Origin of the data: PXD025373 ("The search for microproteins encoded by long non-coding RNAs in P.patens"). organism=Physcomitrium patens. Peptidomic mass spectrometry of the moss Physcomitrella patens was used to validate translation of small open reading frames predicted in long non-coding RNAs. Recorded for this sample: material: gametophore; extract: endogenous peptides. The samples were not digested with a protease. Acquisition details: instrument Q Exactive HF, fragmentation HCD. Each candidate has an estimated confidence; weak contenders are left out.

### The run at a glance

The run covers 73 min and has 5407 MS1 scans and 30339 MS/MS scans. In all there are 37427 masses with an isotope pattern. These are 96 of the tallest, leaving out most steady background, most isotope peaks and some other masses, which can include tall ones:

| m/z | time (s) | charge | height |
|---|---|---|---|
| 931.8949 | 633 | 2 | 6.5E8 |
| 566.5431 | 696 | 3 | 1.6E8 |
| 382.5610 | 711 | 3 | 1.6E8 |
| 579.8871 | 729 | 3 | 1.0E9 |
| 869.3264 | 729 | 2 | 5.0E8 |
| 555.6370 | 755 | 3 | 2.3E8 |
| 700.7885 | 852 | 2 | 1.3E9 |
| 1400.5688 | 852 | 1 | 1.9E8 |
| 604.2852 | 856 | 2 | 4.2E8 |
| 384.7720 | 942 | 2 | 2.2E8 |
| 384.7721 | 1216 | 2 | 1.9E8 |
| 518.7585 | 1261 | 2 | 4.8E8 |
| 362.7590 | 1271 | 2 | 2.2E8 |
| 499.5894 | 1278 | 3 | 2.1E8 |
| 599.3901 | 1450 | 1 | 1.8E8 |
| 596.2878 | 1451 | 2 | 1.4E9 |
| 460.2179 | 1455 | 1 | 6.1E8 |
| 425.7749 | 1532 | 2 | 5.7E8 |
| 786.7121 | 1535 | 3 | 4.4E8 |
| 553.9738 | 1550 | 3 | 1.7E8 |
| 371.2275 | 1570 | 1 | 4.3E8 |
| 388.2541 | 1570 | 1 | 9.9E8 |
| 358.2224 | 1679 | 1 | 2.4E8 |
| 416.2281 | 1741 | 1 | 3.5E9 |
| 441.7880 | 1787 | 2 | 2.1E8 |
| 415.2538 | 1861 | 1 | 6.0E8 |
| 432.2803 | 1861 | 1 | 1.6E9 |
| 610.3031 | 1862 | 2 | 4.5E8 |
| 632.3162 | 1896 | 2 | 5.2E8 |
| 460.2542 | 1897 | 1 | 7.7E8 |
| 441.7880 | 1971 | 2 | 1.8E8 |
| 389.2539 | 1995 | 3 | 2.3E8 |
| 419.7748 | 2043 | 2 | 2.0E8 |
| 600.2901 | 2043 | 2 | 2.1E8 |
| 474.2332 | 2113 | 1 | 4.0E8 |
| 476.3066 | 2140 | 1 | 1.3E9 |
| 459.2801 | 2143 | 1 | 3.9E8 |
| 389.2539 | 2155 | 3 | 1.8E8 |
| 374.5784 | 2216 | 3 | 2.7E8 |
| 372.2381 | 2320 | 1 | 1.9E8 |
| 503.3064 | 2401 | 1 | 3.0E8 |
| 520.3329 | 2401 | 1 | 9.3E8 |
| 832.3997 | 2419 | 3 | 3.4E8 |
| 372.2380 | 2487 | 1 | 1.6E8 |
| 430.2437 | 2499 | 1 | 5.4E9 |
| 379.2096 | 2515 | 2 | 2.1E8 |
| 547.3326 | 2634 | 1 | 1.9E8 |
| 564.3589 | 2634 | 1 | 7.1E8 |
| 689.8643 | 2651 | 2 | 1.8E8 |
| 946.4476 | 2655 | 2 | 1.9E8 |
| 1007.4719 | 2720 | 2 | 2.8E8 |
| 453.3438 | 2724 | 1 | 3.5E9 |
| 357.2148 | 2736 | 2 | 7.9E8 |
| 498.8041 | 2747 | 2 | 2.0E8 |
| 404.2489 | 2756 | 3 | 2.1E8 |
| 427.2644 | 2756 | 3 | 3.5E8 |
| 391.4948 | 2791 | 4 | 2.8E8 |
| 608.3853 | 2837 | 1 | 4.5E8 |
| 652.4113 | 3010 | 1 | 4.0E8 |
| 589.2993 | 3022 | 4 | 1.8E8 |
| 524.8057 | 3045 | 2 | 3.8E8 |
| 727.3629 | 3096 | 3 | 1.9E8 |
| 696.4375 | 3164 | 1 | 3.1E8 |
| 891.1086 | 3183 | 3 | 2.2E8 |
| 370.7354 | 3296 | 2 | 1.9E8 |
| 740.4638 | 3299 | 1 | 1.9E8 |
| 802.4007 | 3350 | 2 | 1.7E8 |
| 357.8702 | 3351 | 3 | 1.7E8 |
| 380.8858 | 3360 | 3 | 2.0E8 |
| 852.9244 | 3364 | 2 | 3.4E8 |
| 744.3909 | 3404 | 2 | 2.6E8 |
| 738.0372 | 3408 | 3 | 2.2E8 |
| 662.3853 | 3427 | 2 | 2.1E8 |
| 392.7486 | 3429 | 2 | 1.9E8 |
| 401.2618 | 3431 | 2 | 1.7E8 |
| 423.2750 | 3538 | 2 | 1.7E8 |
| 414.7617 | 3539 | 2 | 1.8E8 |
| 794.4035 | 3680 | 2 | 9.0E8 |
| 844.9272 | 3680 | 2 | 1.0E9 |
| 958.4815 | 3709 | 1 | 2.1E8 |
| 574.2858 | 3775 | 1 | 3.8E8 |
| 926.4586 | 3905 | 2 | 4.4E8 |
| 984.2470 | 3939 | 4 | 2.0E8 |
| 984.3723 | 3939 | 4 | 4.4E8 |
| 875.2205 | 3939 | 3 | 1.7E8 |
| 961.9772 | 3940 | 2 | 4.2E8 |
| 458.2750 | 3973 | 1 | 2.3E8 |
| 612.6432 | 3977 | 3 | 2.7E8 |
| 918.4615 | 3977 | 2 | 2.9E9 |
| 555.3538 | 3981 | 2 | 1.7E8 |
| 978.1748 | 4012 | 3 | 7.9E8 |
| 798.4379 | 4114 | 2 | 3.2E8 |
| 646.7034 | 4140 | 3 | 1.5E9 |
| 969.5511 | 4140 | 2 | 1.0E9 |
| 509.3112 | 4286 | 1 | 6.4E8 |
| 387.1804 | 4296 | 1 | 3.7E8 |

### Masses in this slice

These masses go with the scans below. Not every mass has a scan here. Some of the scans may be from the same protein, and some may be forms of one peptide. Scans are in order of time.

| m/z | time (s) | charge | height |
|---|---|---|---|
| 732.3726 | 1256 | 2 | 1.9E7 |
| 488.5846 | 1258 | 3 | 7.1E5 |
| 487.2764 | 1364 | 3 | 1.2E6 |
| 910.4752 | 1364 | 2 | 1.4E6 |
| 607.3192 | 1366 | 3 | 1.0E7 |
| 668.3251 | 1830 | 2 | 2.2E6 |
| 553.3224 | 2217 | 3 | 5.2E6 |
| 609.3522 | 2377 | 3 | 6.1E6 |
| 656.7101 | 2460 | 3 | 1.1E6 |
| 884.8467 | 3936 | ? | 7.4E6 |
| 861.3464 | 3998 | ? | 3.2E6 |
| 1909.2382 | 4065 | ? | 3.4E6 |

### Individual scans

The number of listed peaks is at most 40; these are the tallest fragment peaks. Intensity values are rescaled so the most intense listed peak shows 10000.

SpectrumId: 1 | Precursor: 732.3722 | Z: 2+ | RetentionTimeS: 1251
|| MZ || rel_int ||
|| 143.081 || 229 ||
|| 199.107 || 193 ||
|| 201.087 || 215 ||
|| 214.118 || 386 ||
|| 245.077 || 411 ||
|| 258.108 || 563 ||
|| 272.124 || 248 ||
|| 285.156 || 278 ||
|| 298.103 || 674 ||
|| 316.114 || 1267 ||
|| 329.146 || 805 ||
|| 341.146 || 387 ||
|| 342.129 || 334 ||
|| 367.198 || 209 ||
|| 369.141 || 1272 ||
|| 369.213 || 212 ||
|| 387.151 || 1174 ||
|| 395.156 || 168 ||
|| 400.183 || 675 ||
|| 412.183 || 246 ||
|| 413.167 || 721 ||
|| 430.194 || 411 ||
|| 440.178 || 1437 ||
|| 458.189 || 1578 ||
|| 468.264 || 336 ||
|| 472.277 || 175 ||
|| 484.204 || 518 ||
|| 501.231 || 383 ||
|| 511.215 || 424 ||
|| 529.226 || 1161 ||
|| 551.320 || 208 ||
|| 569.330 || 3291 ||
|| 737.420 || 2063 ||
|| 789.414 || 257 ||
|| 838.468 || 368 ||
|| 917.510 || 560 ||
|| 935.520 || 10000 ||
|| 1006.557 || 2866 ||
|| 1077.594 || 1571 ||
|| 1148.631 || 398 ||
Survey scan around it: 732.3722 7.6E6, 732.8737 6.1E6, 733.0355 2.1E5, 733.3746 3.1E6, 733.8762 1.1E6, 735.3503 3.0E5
Fragment assignments: y4 at 472.277, y5 at 569.330, y7 at 737.420, y7^2 at 369.213, y8 at 838.468, y9 at 935.520, y9^2 at 468.264, y10 at 1006.557, y11 at 1077.594, y12 at 1148.631, b2 at 245.077, b3 at 316.114, b4 at 387.151, b5 at 458.189, b6 at 529.226, y5-H2O at 551.320, y9-H2O at 917.510, b3-H2O at 298.103, b4-H2O at 369.141, b5-H2O at 440.178, b6-H2O at 511.215, a5 at 430.194, a6 at 501.231, internal AA at 143.081, internal PT at 199.107, internal AAA at 214.118, internal DAA at 258.108, internal AAAA at 285.156, internal DAAA at 329.146, internal APTP at 367.198
Proposed peptides:
1) EDAAAAPTPAPPVEK	99%

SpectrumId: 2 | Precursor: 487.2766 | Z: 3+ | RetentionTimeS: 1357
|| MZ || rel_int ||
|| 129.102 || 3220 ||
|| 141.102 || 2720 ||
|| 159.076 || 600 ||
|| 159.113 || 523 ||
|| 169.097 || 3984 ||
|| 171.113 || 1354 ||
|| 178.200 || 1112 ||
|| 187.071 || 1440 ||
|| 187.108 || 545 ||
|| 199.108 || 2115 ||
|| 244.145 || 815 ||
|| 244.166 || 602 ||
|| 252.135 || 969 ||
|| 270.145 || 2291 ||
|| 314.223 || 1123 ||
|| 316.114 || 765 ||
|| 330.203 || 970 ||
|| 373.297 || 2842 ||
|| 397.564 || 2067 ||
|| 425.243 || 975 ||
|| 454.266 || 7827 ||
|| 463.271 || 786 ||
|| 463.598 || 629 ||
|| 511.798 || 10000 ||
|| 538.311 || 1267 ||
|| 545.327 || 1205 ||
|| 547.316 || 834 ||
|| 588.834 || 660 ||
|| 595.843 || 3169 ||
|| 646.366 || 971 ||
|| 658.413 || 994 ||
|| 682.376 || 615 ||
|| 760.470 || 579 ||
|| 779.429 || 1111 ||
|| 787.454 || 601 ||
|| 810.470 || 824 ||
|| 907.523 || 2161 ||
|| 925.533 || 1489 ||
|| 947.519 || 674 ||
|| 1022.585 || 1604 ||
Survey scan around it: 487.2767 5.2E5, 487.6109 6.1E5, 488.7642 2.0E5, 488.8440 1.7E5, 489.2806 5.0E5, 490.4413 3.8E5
Fragment assignments: y2 at 244.166, y8 at 925.533, y8^2 at 463.271, y9 at 1022.585, y9^2 at 511.798, y10^2 at 547.316, y11^2 at 595.843, y11^3 at 397.564, y12^2 at 646.366, y13^3 at 463.598, b2 at 169.097, b3 at 270.145, y4-H2O at 454.266, y7-H2O at 810.470, y8-H2O at 907.523, y10-H2O^2 at 538.311, b3-H2O at 252.135, a2 at 141.102, internal PT-CO at 171.113, internal PT at 199.108, internal PVEKEV at 682.376
Proposed peptides:
1) APTPAPPVEKEVKP	90%

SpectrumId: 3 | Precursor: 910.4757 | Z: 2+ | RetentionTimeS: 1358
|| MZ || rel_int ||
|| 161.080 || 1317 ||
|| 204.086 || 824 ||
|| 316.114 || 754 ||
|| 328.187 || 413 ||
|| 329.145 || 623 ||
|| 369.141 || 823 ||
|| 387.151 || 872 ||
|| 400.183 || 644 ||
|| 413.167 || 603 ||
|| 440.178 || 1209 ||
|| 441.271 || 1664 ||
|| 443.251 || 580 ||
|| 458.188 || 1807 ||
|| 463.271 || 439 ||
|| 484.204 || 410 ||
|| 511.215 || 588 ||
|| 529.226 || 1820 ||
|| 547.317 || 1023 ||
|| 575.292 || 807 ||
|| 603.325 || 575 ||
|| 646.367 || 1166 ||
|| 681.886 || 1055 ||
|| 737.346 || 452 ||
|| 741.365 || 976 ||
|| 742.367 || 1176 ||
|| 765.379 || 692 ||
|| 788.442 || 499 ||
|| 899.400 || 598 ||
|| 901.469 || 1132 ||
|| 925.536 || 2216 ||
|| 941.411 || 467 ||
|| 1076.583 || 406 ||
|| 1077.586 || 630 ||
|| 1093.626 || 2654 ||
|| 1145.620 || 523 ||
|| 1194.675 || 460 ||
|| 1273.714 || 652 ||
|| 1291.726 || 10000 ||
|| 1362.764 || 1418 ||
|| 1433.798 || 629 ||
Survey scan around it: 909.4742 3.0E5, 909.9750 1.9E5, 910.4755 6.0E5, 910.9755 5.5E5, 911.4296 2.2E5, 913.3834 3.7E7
Compared with scan 1, the neutral mass is about 356.21 Da heavier. The peaks in common include scan 1's b3, b4, b5 and b6. Shifted by that mass, divided by the ion's charge: scan 1's y5 to 925.536 (y8 here), y7 to 1093.626 (y10 here), y7^2 to 547.317 (y10^2 here), y8 to 1194.675 (y11 here), y9 to 1291.726 (y12 here).
Fragment assignments: y8 at 925.536, y10 at 1093.626, y10^2 at 547.317, y11 at 1194.675, y12 at 1291.726, y12^2 at 646.367, y13 at 1362.764, y13^2 at 681.886, y14 at 1433.798, y16^2 at 788.442, b3 at 316.114, b4 at 387.151, b5 at 458.188, b6 at 529.226, y12-H2O at 1273.714, b4-H2O at 369.141, b5-H2O at 440.178, b6-H2O at 511.215, precursor-H2O^2 at 901.469, internal DAAA at 329.145
Proposed peptides:
1) EDAAAAPTPAPPVEKEVK	90%

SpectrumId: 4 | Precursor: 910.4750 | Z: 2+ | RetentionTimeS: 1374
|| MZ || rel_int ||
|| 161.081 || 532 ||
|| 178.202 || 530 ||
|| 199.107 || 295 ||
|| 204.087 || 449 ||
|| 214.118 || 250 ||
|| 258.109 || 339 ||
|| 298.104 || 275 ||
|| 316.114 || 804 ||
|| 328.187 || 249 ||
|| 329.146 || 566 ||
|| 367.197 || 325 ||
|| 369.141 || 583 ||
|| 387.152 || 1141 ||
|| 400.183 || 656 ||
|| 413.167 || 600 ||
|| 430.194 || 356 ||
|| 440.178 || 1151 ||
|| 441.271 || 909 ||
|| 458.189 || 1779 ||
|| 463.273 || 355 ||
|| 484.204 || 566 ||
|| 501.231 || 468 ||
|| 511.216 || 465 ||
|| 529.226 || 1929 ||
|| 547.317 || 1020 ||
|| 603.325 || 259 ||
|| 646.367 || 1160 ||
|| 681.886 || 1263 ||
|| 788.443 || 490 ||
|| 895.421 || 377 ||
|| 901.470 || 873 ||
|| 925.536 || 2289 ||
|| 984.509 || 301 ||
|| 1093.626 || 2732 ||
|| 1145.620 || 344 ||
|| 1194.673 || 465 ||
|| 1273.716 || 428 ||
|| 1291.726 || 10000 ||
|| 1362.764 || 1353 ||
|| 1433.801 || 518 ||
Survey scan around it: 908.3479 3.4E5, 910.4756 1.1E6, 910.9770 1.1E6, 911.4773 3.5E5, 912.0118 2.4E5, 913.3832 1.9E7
Same precursor as scan 3 and at about the same time. The peaks in common include scan 3's y10^2, y11, y12, y12^2, y13, y13^2, y14 and y16^2.
Fragment assignments: y8 at 925.536, y10 at 1093.626, y10^2 at 547.317, y11 at 1194.673, y12 at 1291.726, y12^2 at 646.367, y13 at 1362.764, y13^2 at 681.886, y14 at 1433.801, y16^2 at 788.443, b3 at 316.114, b4 at 387.152, b5 at 458.189, b6 at 529.226, b10 at 895.421, y12-H2O at 1273.716, b3-H2O at 298.104, b4-H2O at 369.141, b5-H2O at 440.178, b6-H2O at 511.216, a5 at 430.194, a6 at 501.231, precursor-H2O^2 at 901.470, internal PT at 199.107, internal AAA at 214.118, internal DAA at 258.109, internal DAAA at 329.146, internal APTP at 367.197
Proposed peptides:
1) EDAAAAPTPAPPVEKEVK	90%

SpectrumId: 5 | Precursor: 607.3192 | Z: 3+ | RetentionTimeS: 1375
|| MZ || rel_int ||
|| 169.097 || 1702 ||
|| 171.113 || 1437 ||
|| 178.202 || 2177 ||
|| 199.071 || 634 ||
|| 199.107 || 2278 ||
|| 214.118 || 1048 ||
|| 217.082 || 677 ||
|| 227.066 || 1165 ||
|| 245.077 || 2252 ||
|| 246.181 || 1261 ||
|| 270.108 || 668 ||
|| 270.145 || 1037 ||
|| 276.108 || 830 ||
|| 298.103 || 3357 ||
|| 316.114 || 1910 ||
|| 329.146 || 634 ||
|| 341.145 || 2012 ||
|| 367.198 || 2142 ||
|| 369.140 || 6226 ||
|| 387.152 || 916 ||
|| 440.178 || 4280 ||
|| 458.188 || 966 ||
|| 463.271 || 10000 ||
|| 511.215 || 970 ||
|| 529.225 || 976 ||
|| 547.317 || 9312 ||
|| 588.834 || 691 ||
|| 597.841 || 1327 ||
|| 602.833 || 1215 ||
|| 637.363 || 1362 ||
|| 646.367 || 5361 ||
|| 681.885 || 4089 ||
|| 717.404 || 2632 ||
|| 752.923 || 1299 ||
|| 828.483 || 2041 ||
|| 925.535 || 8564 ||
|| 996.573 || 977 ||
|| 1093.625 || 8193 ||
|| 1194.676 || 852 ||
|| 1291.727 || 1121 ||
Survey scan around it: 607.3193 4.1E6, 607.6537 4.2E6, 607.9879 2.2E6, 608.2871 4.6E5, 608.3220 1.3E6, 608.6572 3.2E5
Same neutral mass as scan 4, in a different charge state and at about the same time. Recurring here: that scan's b6, y8, y10, y10^2, y11, y12, y12^2 and y13^2.
Fragment assignments: y2 at 246.181, y7 at 828.483, y8 at 925.535, y8^2 at 463.271, y9 at 996.573, y10 at 1093.625, y10^2 at 547.317, y11 at 1194.676, y11^2 at 597.841, y12 at 1291.727, y12^2 at 646.367, y13^2 at 681.885, y14^2 at 717.404, y15^2 at 752.923, b2 at 245.077, b3 at 316.114, b4 at 387.152, b5 at 458.188, b6 at 529.225, y11-H2O^2 at 588.834, y12-H2O^2 at 637.363, b2-H2O at 227.066, b3-H2O at 298.103, b4-H2O at 369.140, b5-H2O at 440.178, b6-H2O at 511.215, a2 at 217.082, internal AP at 169.097, internal PT-CO at 171.113, internal PT at 199.107, internal AAA at 214.118, internal APT at 270.145, internal DAAA at 329.146, internal APTP at 367.198
Proposed peptides:
1) EDAAAAPTPAPPVEKEVK	99%

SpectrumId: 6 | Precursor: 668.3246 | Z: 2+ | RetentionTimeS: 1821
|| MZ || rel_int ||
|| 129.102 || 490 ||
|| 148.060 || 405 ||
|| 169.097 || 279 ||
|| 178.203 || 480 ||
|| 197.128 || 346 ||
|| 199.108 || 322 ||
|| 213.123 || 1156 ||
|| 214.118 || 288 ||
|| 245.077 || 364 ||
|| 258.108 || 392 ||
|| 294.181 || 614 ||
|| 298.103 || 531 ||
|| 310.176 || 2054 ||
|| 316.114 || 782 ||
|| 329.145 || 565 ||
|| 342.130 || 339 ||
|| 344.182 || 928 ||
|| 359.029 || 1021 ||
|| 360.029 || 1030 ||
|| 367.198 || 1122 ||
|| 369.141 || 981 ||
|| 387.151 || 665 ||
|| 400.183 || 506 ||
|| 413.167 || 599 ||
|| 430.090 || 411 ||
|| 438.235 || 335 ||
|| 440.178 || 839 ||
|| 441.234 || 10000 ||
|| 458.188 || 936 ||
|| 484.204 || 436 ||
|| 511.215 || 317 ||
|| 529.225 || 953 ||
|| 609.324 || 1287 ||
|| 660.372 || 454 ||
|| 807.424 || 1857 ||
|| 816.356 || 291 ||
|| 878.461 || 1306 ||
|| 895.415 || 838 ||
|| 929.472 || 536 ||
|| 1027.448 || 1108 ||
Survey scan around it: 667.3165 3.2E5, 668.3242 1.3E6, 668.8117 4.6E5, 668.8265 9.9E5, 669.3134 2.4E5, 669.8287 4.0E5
Against scan 1, this peptide measures about 128.10 Da lighter. The peaks in common include that scan's b2, b3, b4, b5 and b6. Moved by the same mass: scan 1's y4 to 344.182 (y3 here), y5 to 441.234 (y4 here), y7 to 609.324 (y6 here), y9 to 807.424 (y8 here), y10 to 878.461 (y9 here).
Fragment assignments: y1 at 148.060, y3 at 344.182, y4 at 441.234, y6 at 609.324, y8 at 807.424, y9 at 878.461, b2 at 245.077, b3 at 316.114, b4 at 387.151, b5 at 458.188, b6 at 529.225, b10 at 895.415, b3-H2O at 298.103, b4-H2O at 369.141, b5-H2O at 440.178, b6-H2O at 511.215, internal AP at 169.097, internal PV at 197.128, internal PT at 199.108, internal AAA at 214.118, internal DAA at 258.108, internal PPV at 294.181, internal DAAA at 329.145, internal APTP at 367.198
Proposed peptides:
1) EDAAAAPTPAPPVE	99%

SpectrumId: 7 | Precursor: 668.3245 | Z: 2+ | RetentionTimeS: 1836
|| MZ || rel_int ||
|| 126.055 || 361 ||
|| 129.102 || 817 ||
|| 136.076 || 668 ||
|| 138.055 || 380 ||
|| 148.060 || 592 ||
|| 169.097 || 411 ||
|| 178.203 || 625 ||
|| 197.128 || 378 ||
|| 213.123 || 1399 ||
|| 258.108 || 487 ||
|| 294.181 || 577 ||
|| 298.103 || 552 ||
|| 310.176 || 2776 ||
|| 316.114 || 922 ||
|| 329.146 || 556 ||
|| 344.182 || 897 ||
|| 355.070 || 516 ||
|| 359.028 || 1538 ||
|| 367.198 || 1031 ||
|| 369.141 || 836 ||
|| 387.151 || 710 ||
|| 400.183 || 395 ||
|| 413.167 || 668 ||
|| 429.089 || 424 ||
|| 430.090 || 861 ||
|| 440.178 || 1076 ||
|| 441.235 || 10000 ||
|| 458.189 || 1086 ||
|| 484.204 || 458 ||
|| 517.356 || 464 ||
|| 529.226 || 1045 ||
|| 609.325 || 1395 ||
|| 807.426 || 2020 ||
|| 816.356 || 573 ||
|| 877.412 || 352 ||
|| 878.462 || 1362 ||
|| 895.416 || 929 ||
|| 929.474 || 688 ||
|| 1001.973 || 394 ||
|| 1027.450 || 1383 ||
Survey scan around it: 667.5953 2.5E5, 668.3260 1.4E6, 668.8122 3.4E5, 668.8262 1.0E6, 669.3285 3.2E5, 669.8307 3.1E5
The same precursor as scan 6 and at about the same time. Recurring here: that scan's b6, b10, y1, y3, y4, y6, y8 and y9.
Fragment assignments: y1 at 148.060, y3 at 344.182, y4 at 441.235, y6 at 609.325, y8 at 807.426, y9 at 878.462, b3 at 316.114, b4 at 387.151, b5 at 458.189, b6 at 529.226, b10 at 895.416, b3-H2O at 298.103, b4-H2O at 369.141, b5-H2O at 440.178, b10-H2O at 877.412, internal AP at 169.097, internal PV at 197.128, internal DAA at 258.108, internal PPV at 294.181, internal DAAA at 329.146, internal APTP at 367.198
Proposed peptides:
1) EDAAAAPTPAPPVE	99%

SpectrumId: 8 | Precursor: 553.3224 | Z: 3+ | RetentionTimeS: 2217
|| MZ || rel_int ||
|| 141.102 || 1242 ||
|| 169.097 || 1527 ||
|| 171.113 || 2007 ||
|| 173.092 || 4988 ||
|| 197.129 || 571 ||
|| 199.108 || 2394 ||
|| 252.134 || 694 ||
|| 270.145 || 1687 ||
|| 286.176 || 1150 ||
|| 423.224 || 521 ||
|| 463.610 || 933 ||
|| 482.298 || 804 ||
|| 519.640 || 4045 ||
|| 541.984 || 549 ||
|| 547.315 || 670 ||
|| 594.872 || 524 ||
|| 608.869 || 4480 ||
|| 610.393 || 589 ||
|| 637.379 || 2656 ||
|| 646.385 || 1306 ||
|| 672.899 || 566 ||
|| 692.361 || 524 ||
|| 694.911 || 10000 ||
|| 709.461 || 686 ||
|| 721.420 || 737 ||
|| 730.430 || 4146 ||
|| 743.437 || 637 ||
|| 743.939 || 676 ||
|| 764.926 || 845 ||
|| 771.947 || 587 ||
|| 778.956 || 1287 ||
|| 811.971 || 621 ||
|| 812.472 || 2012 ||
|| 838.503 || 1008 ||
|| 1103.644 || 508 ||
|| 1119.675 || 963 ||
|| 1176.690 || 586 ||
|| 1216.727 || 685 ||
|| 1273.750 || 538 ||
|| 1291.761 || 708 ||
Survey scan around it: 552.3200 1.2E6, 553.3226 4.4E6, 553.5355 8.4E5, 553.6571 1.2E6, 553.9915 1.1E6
Fragment assignments: y2 at 173.092, y3 at 286.176, y5 at 482.298, y6 at 610.393, y7 at 709.461, y8 at 838.503, y12 at 1291.761, y12^2 at 646.385, y13^2 at 694.911, y13^3 at 463.610, y14^2 at 730.430, y15^2 at 778.956, y15^3 at 519.640, b2 at 199.108, b3 at 270.145, b7 at 692.361, b14^2 at 743.437, b15^2 at 771.947, y11-H2O at 1176.690, y12-H2O at 1273.750, y12-H2O^2 at 637.379, y14-H2O^2 at 721.420, b3-H2O at 252.134, a2 at 171.113, precursor-H2O^3 at 547.315, internal PA-CO at 141.102, internal PA at 169.097, internal PV at 197.129, internal PPVE at 423.224, b14^2 iso1 at 743.939
Proposed peptides:
1) TPAPPVEKEVKPVIGP	99%

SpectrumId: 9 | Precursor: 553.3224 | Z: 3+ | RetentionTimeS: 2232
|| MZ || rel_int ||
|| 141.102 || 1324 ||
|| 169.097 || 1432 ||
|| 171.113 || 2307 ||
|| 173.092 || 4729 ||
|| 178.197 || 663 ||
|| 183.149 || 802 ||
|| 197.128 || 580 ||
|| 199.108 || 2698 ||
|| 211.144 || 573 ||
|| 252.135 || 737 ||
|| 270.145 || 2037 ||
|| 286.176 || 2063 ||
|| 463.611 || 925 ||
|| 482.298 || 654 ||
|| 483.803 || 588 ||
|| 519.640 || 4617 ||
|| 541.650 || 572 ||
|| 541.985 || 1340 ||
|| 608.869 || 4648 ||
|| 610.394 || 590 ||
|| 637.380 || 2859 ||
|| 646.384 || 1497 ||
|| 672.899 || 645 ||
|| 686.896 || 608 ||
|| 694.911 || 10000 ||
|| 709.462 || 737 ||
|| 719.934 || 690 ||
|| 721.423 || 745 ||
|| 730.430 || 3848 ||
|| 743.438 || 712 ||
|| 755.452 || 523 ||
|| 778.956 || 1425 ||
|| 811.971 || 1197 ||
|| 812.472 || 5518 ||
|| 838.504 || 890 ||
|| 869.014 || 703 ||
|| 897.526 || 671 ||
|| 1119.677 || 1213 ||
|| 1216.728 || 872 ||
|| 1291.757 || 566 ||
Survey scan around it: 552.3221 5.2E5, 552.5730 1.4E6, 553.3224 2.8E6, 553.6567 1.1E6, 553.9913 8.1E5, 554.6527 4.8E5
The same precursor as scan 8 and at about the same time. Recurring here: that scan's y8, y12, y12^2, y13^2, y13^3, y14^2, y15^2 and y15^3.
Fragment assignments: y2 at 173.092, y3 at 286.176, y5 at 482.298, y6 at 610.394, y7 at 709.462, y8 at 838.504, y9^2 at 483.803, y12 at 1291.757, y12^2 at 646.384, y13^2 at 694.911, y13^3 at 463.611, y14^2 at 730.430, y15^2 at 778.956, y15^3 at 519.640, b2 at 199.108, b3 at 270.145, b13^2 at 686.896, b14^2 at 743.438, y12-H2O^2 at 637.380, y14-H2O^2 at 721.423, b3-H2O at 252.135, a2 at 171.113, internal PA-CO at 141.102, internal PA at 169.097, internal PV at 197.128
Proposed peptides:
1) TPAPPVEKEVKPVIGP	99%

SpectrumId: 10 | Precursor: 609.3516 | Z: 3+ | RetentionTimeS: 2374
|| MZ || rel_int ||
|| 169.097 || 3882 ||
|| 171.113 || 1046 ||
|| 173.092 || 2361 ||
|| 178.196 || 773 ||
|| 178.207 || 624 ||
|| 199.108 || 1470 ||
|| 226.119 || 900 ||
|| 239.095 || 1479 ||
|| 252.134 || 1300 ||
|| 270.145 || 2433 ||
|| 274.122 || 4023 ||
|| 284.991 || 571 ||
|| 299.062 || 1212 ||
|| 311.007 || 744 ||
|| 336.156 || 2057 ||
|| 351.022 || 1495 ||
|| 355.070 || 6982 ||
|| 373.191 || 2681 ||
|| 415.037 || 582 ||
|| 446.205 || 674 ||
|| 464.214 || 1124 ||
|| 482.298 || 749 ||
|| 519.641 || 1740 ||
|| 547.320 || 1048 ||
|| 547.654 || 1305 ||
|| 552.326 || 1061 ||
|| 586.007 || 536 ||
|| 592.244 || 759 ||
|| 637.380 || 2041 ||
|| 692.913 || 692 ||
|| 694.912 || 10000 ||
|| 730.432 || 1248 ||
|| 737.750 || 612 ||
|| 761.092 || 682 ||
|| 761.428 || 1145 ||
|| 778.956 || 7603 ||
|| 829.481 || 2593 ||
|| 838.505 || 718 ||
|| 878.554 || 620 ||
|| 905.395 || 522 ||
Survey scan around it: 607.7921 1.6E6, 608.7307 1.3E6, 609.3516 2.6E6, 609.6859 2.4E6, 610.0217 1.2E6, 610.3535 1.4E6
Against scan 8, this peptide measures about 168.09 Da heavier. Recurring here: scan 8's y2, y5, y8, y13^2, y14^2, y15^2 and y15^3.
Fragment assignments: y2 at 173.092, y5 at 482.298, y8 at 838.505, y13^2 at 694.912, y14^2 at 730.432, y15^2 at 778.956, y15^3 at 519.641, y16^2 at 829.481, b2 at 169.097, b3 at 270.145, y12-H2O^2 at 637.380, b3-H2O at 252.134, internal IG at 171.113, internal PT at 199.108
Proposed peptides:
1) APTPAPPVEKEVKPVIGP	90%

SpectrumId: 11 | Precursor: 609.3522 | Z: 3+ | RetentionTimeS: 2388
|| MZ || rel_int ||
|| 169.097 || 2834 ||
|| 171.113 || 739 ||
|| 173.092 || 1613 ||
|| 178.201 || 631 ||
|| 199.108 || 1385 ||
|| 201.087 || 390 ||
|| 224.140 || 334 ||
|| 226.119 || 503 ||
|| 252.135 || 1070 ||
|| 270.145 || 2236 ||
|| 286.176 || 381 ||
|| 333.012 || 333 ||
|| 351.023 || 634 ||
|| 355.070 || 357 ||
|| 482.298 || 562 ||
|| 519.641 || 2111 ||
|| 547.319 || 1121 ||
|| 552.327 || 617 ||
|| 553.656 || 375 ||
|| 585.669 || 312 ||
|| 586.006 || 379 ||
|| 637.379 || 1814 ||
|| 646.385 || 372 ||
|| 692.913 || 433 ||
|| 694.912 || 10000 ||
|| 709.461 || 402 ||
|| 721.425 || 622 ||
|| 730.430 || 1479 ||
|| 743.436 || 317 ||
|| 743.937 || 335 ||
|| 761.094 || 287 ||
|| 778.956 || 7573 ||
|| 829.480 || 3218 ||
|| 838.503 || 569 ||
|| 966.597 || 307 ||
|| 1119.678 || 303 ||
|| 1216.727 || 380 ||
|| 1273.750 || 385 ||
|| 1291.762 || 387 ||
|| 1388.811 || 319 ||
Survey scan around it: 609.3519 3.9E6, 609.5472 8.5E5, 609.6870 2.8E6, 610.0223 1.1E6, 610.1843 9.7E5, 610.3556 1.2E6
Same precursor as scan 10 and at about the same time. Shared peaks include that scan's y2, y5, y8, y13^2, y14^2, y15^2, y15^3 and y16^2.
Fragment assignments: y2 at 173.092, y3 at 286.176, y5 at 482.298, y7 at 709.461, y8 at 838.503, y9 at 966.597, y12 at 1291.762, y12^2 at 646.385, y13 at 1388.811, y13^2 at 694.912, y14^2 at 730.430, y15^2 at 778.956, y15^3 at 519.641, y16^2 at 829.480, b2 at 169.097, b3 at 270.145, y12-H2O at 1273.750, y12-H2O^2 at 637.379, y14-H2O^2 at 721.425, b3-H2O at 252.135, internal IG at 171.113, internal PT at 199.108
Proposed peptides:
1) APTPAPPVEKEVKPVIGP	99%

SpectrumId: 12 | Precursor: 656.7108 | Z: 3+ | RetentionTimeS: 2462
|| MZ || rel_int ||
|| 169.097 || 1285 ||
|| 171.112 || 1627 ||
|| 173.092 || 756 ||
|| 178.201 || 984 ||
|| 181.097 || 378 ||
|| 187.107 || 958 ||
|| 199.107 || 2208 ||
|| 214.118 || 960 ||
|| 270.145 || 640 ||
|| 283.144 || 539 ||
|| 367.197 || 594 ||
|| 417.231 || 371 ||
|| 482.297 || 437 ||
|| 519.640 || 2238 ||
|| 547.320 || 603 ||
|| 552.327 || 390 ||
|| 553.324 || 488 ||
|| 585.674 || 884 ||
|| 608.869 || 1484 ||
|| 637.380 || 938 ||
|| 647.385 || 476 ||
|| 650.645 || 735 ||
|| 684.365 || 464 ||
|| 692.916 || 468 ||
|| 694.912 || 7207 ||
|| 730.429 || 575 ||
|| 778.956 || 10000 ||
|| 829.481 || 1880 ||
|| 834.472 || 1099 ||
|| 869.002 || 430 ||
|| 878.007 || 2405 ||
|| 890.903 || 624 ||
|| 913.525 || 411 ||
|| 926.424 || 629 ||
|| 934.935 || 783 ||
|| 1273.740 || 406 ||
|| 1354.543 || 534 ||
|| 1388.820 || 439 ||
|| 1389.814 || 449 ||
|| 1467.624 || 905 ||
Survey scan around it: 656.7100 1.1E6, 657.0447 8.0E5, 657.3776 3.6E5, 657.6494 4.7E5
Against scan 11, the neutral mass is about 142.08 Da heavier. Shared peaks include scan 11's y2, y5, y13, y13^2, y14^2, y15^2 and y16^2.
Fragment assignments: y2 at 173.092, y5 at 482.297, y13 at 1388.820, y13^2 at 694.912, y14^2 at 730.429, y15^2 at 778.956, y16^2 at 829.481, y17^2 at 878.007, y17^3 at 585.674, y18^2 at 913.525, b3 at 214.118, y12-H2O^2 at 637.380, y17-H2O^2 at 869.002, internal AP at 169.097, internal IG at 171.112, internal PT-H2O at 181.097, internal PT at 199.107, internal APT at 270.145, internal APTP at 367.197, y13 iso1 at 1389.814
Proposed peptides:
1) AAAPTPAPPVEKEVKPVIGP	90%

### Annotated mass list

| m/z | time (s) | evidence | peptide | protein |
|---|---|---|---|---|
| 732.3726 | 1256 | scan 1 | EDAAAAPTPAPPVEK | Uncharacterized protein (A0A2K1IKE2) |
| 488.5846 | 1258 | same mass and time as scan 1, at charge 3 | EDAAAAPTPAPPVEK | Uncharacterized protein (A0A2K1IKE2) |
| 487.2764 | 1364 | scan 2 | APTPAPPVEKEVKP | Uncharacterized protein (A0A2K1IKE2) |
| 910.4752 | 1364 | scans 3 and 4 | EDAAAAPTPAPPVEKEVK | Uncharacterized protein (A0A2K1IKE2) |
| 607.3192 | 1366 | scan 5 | EDAAAAPTPAPPVEKEVK | Uncharacterized protein (A0A2K1IKE2) |
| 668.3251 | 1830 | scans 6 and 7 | EDAAAAPTPAPPVE | Uncharacterized protein (A0A2K1IKE2) |
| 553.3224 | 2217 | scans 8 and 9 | TPAPPVEKEVKPVIGP | Uncharacterized protein (A0A2K1IKE2) |
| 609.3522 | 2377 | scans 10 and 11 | APTPAPPVEKEVKPVIGP | Uncharacterized protein (A0A2K1IKE2) |
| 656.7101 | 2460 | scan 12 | AAAPTPAPPVEKEVKPVIGP | Uncharacterized protein (A0A2K1IKE2) |
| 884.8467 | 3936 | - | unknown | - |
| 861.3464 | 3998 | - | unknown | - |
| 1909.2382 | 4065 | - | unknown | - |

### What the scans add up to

- Scans 1, 2, 3, 4, 5, 6, 7, 8, 9, 10, 11 and 12: 7 peptides of Uncharacterized protein (LOC112275967, A0A2K1IKE2). These scans cover residues 51-73 of its 134 residues.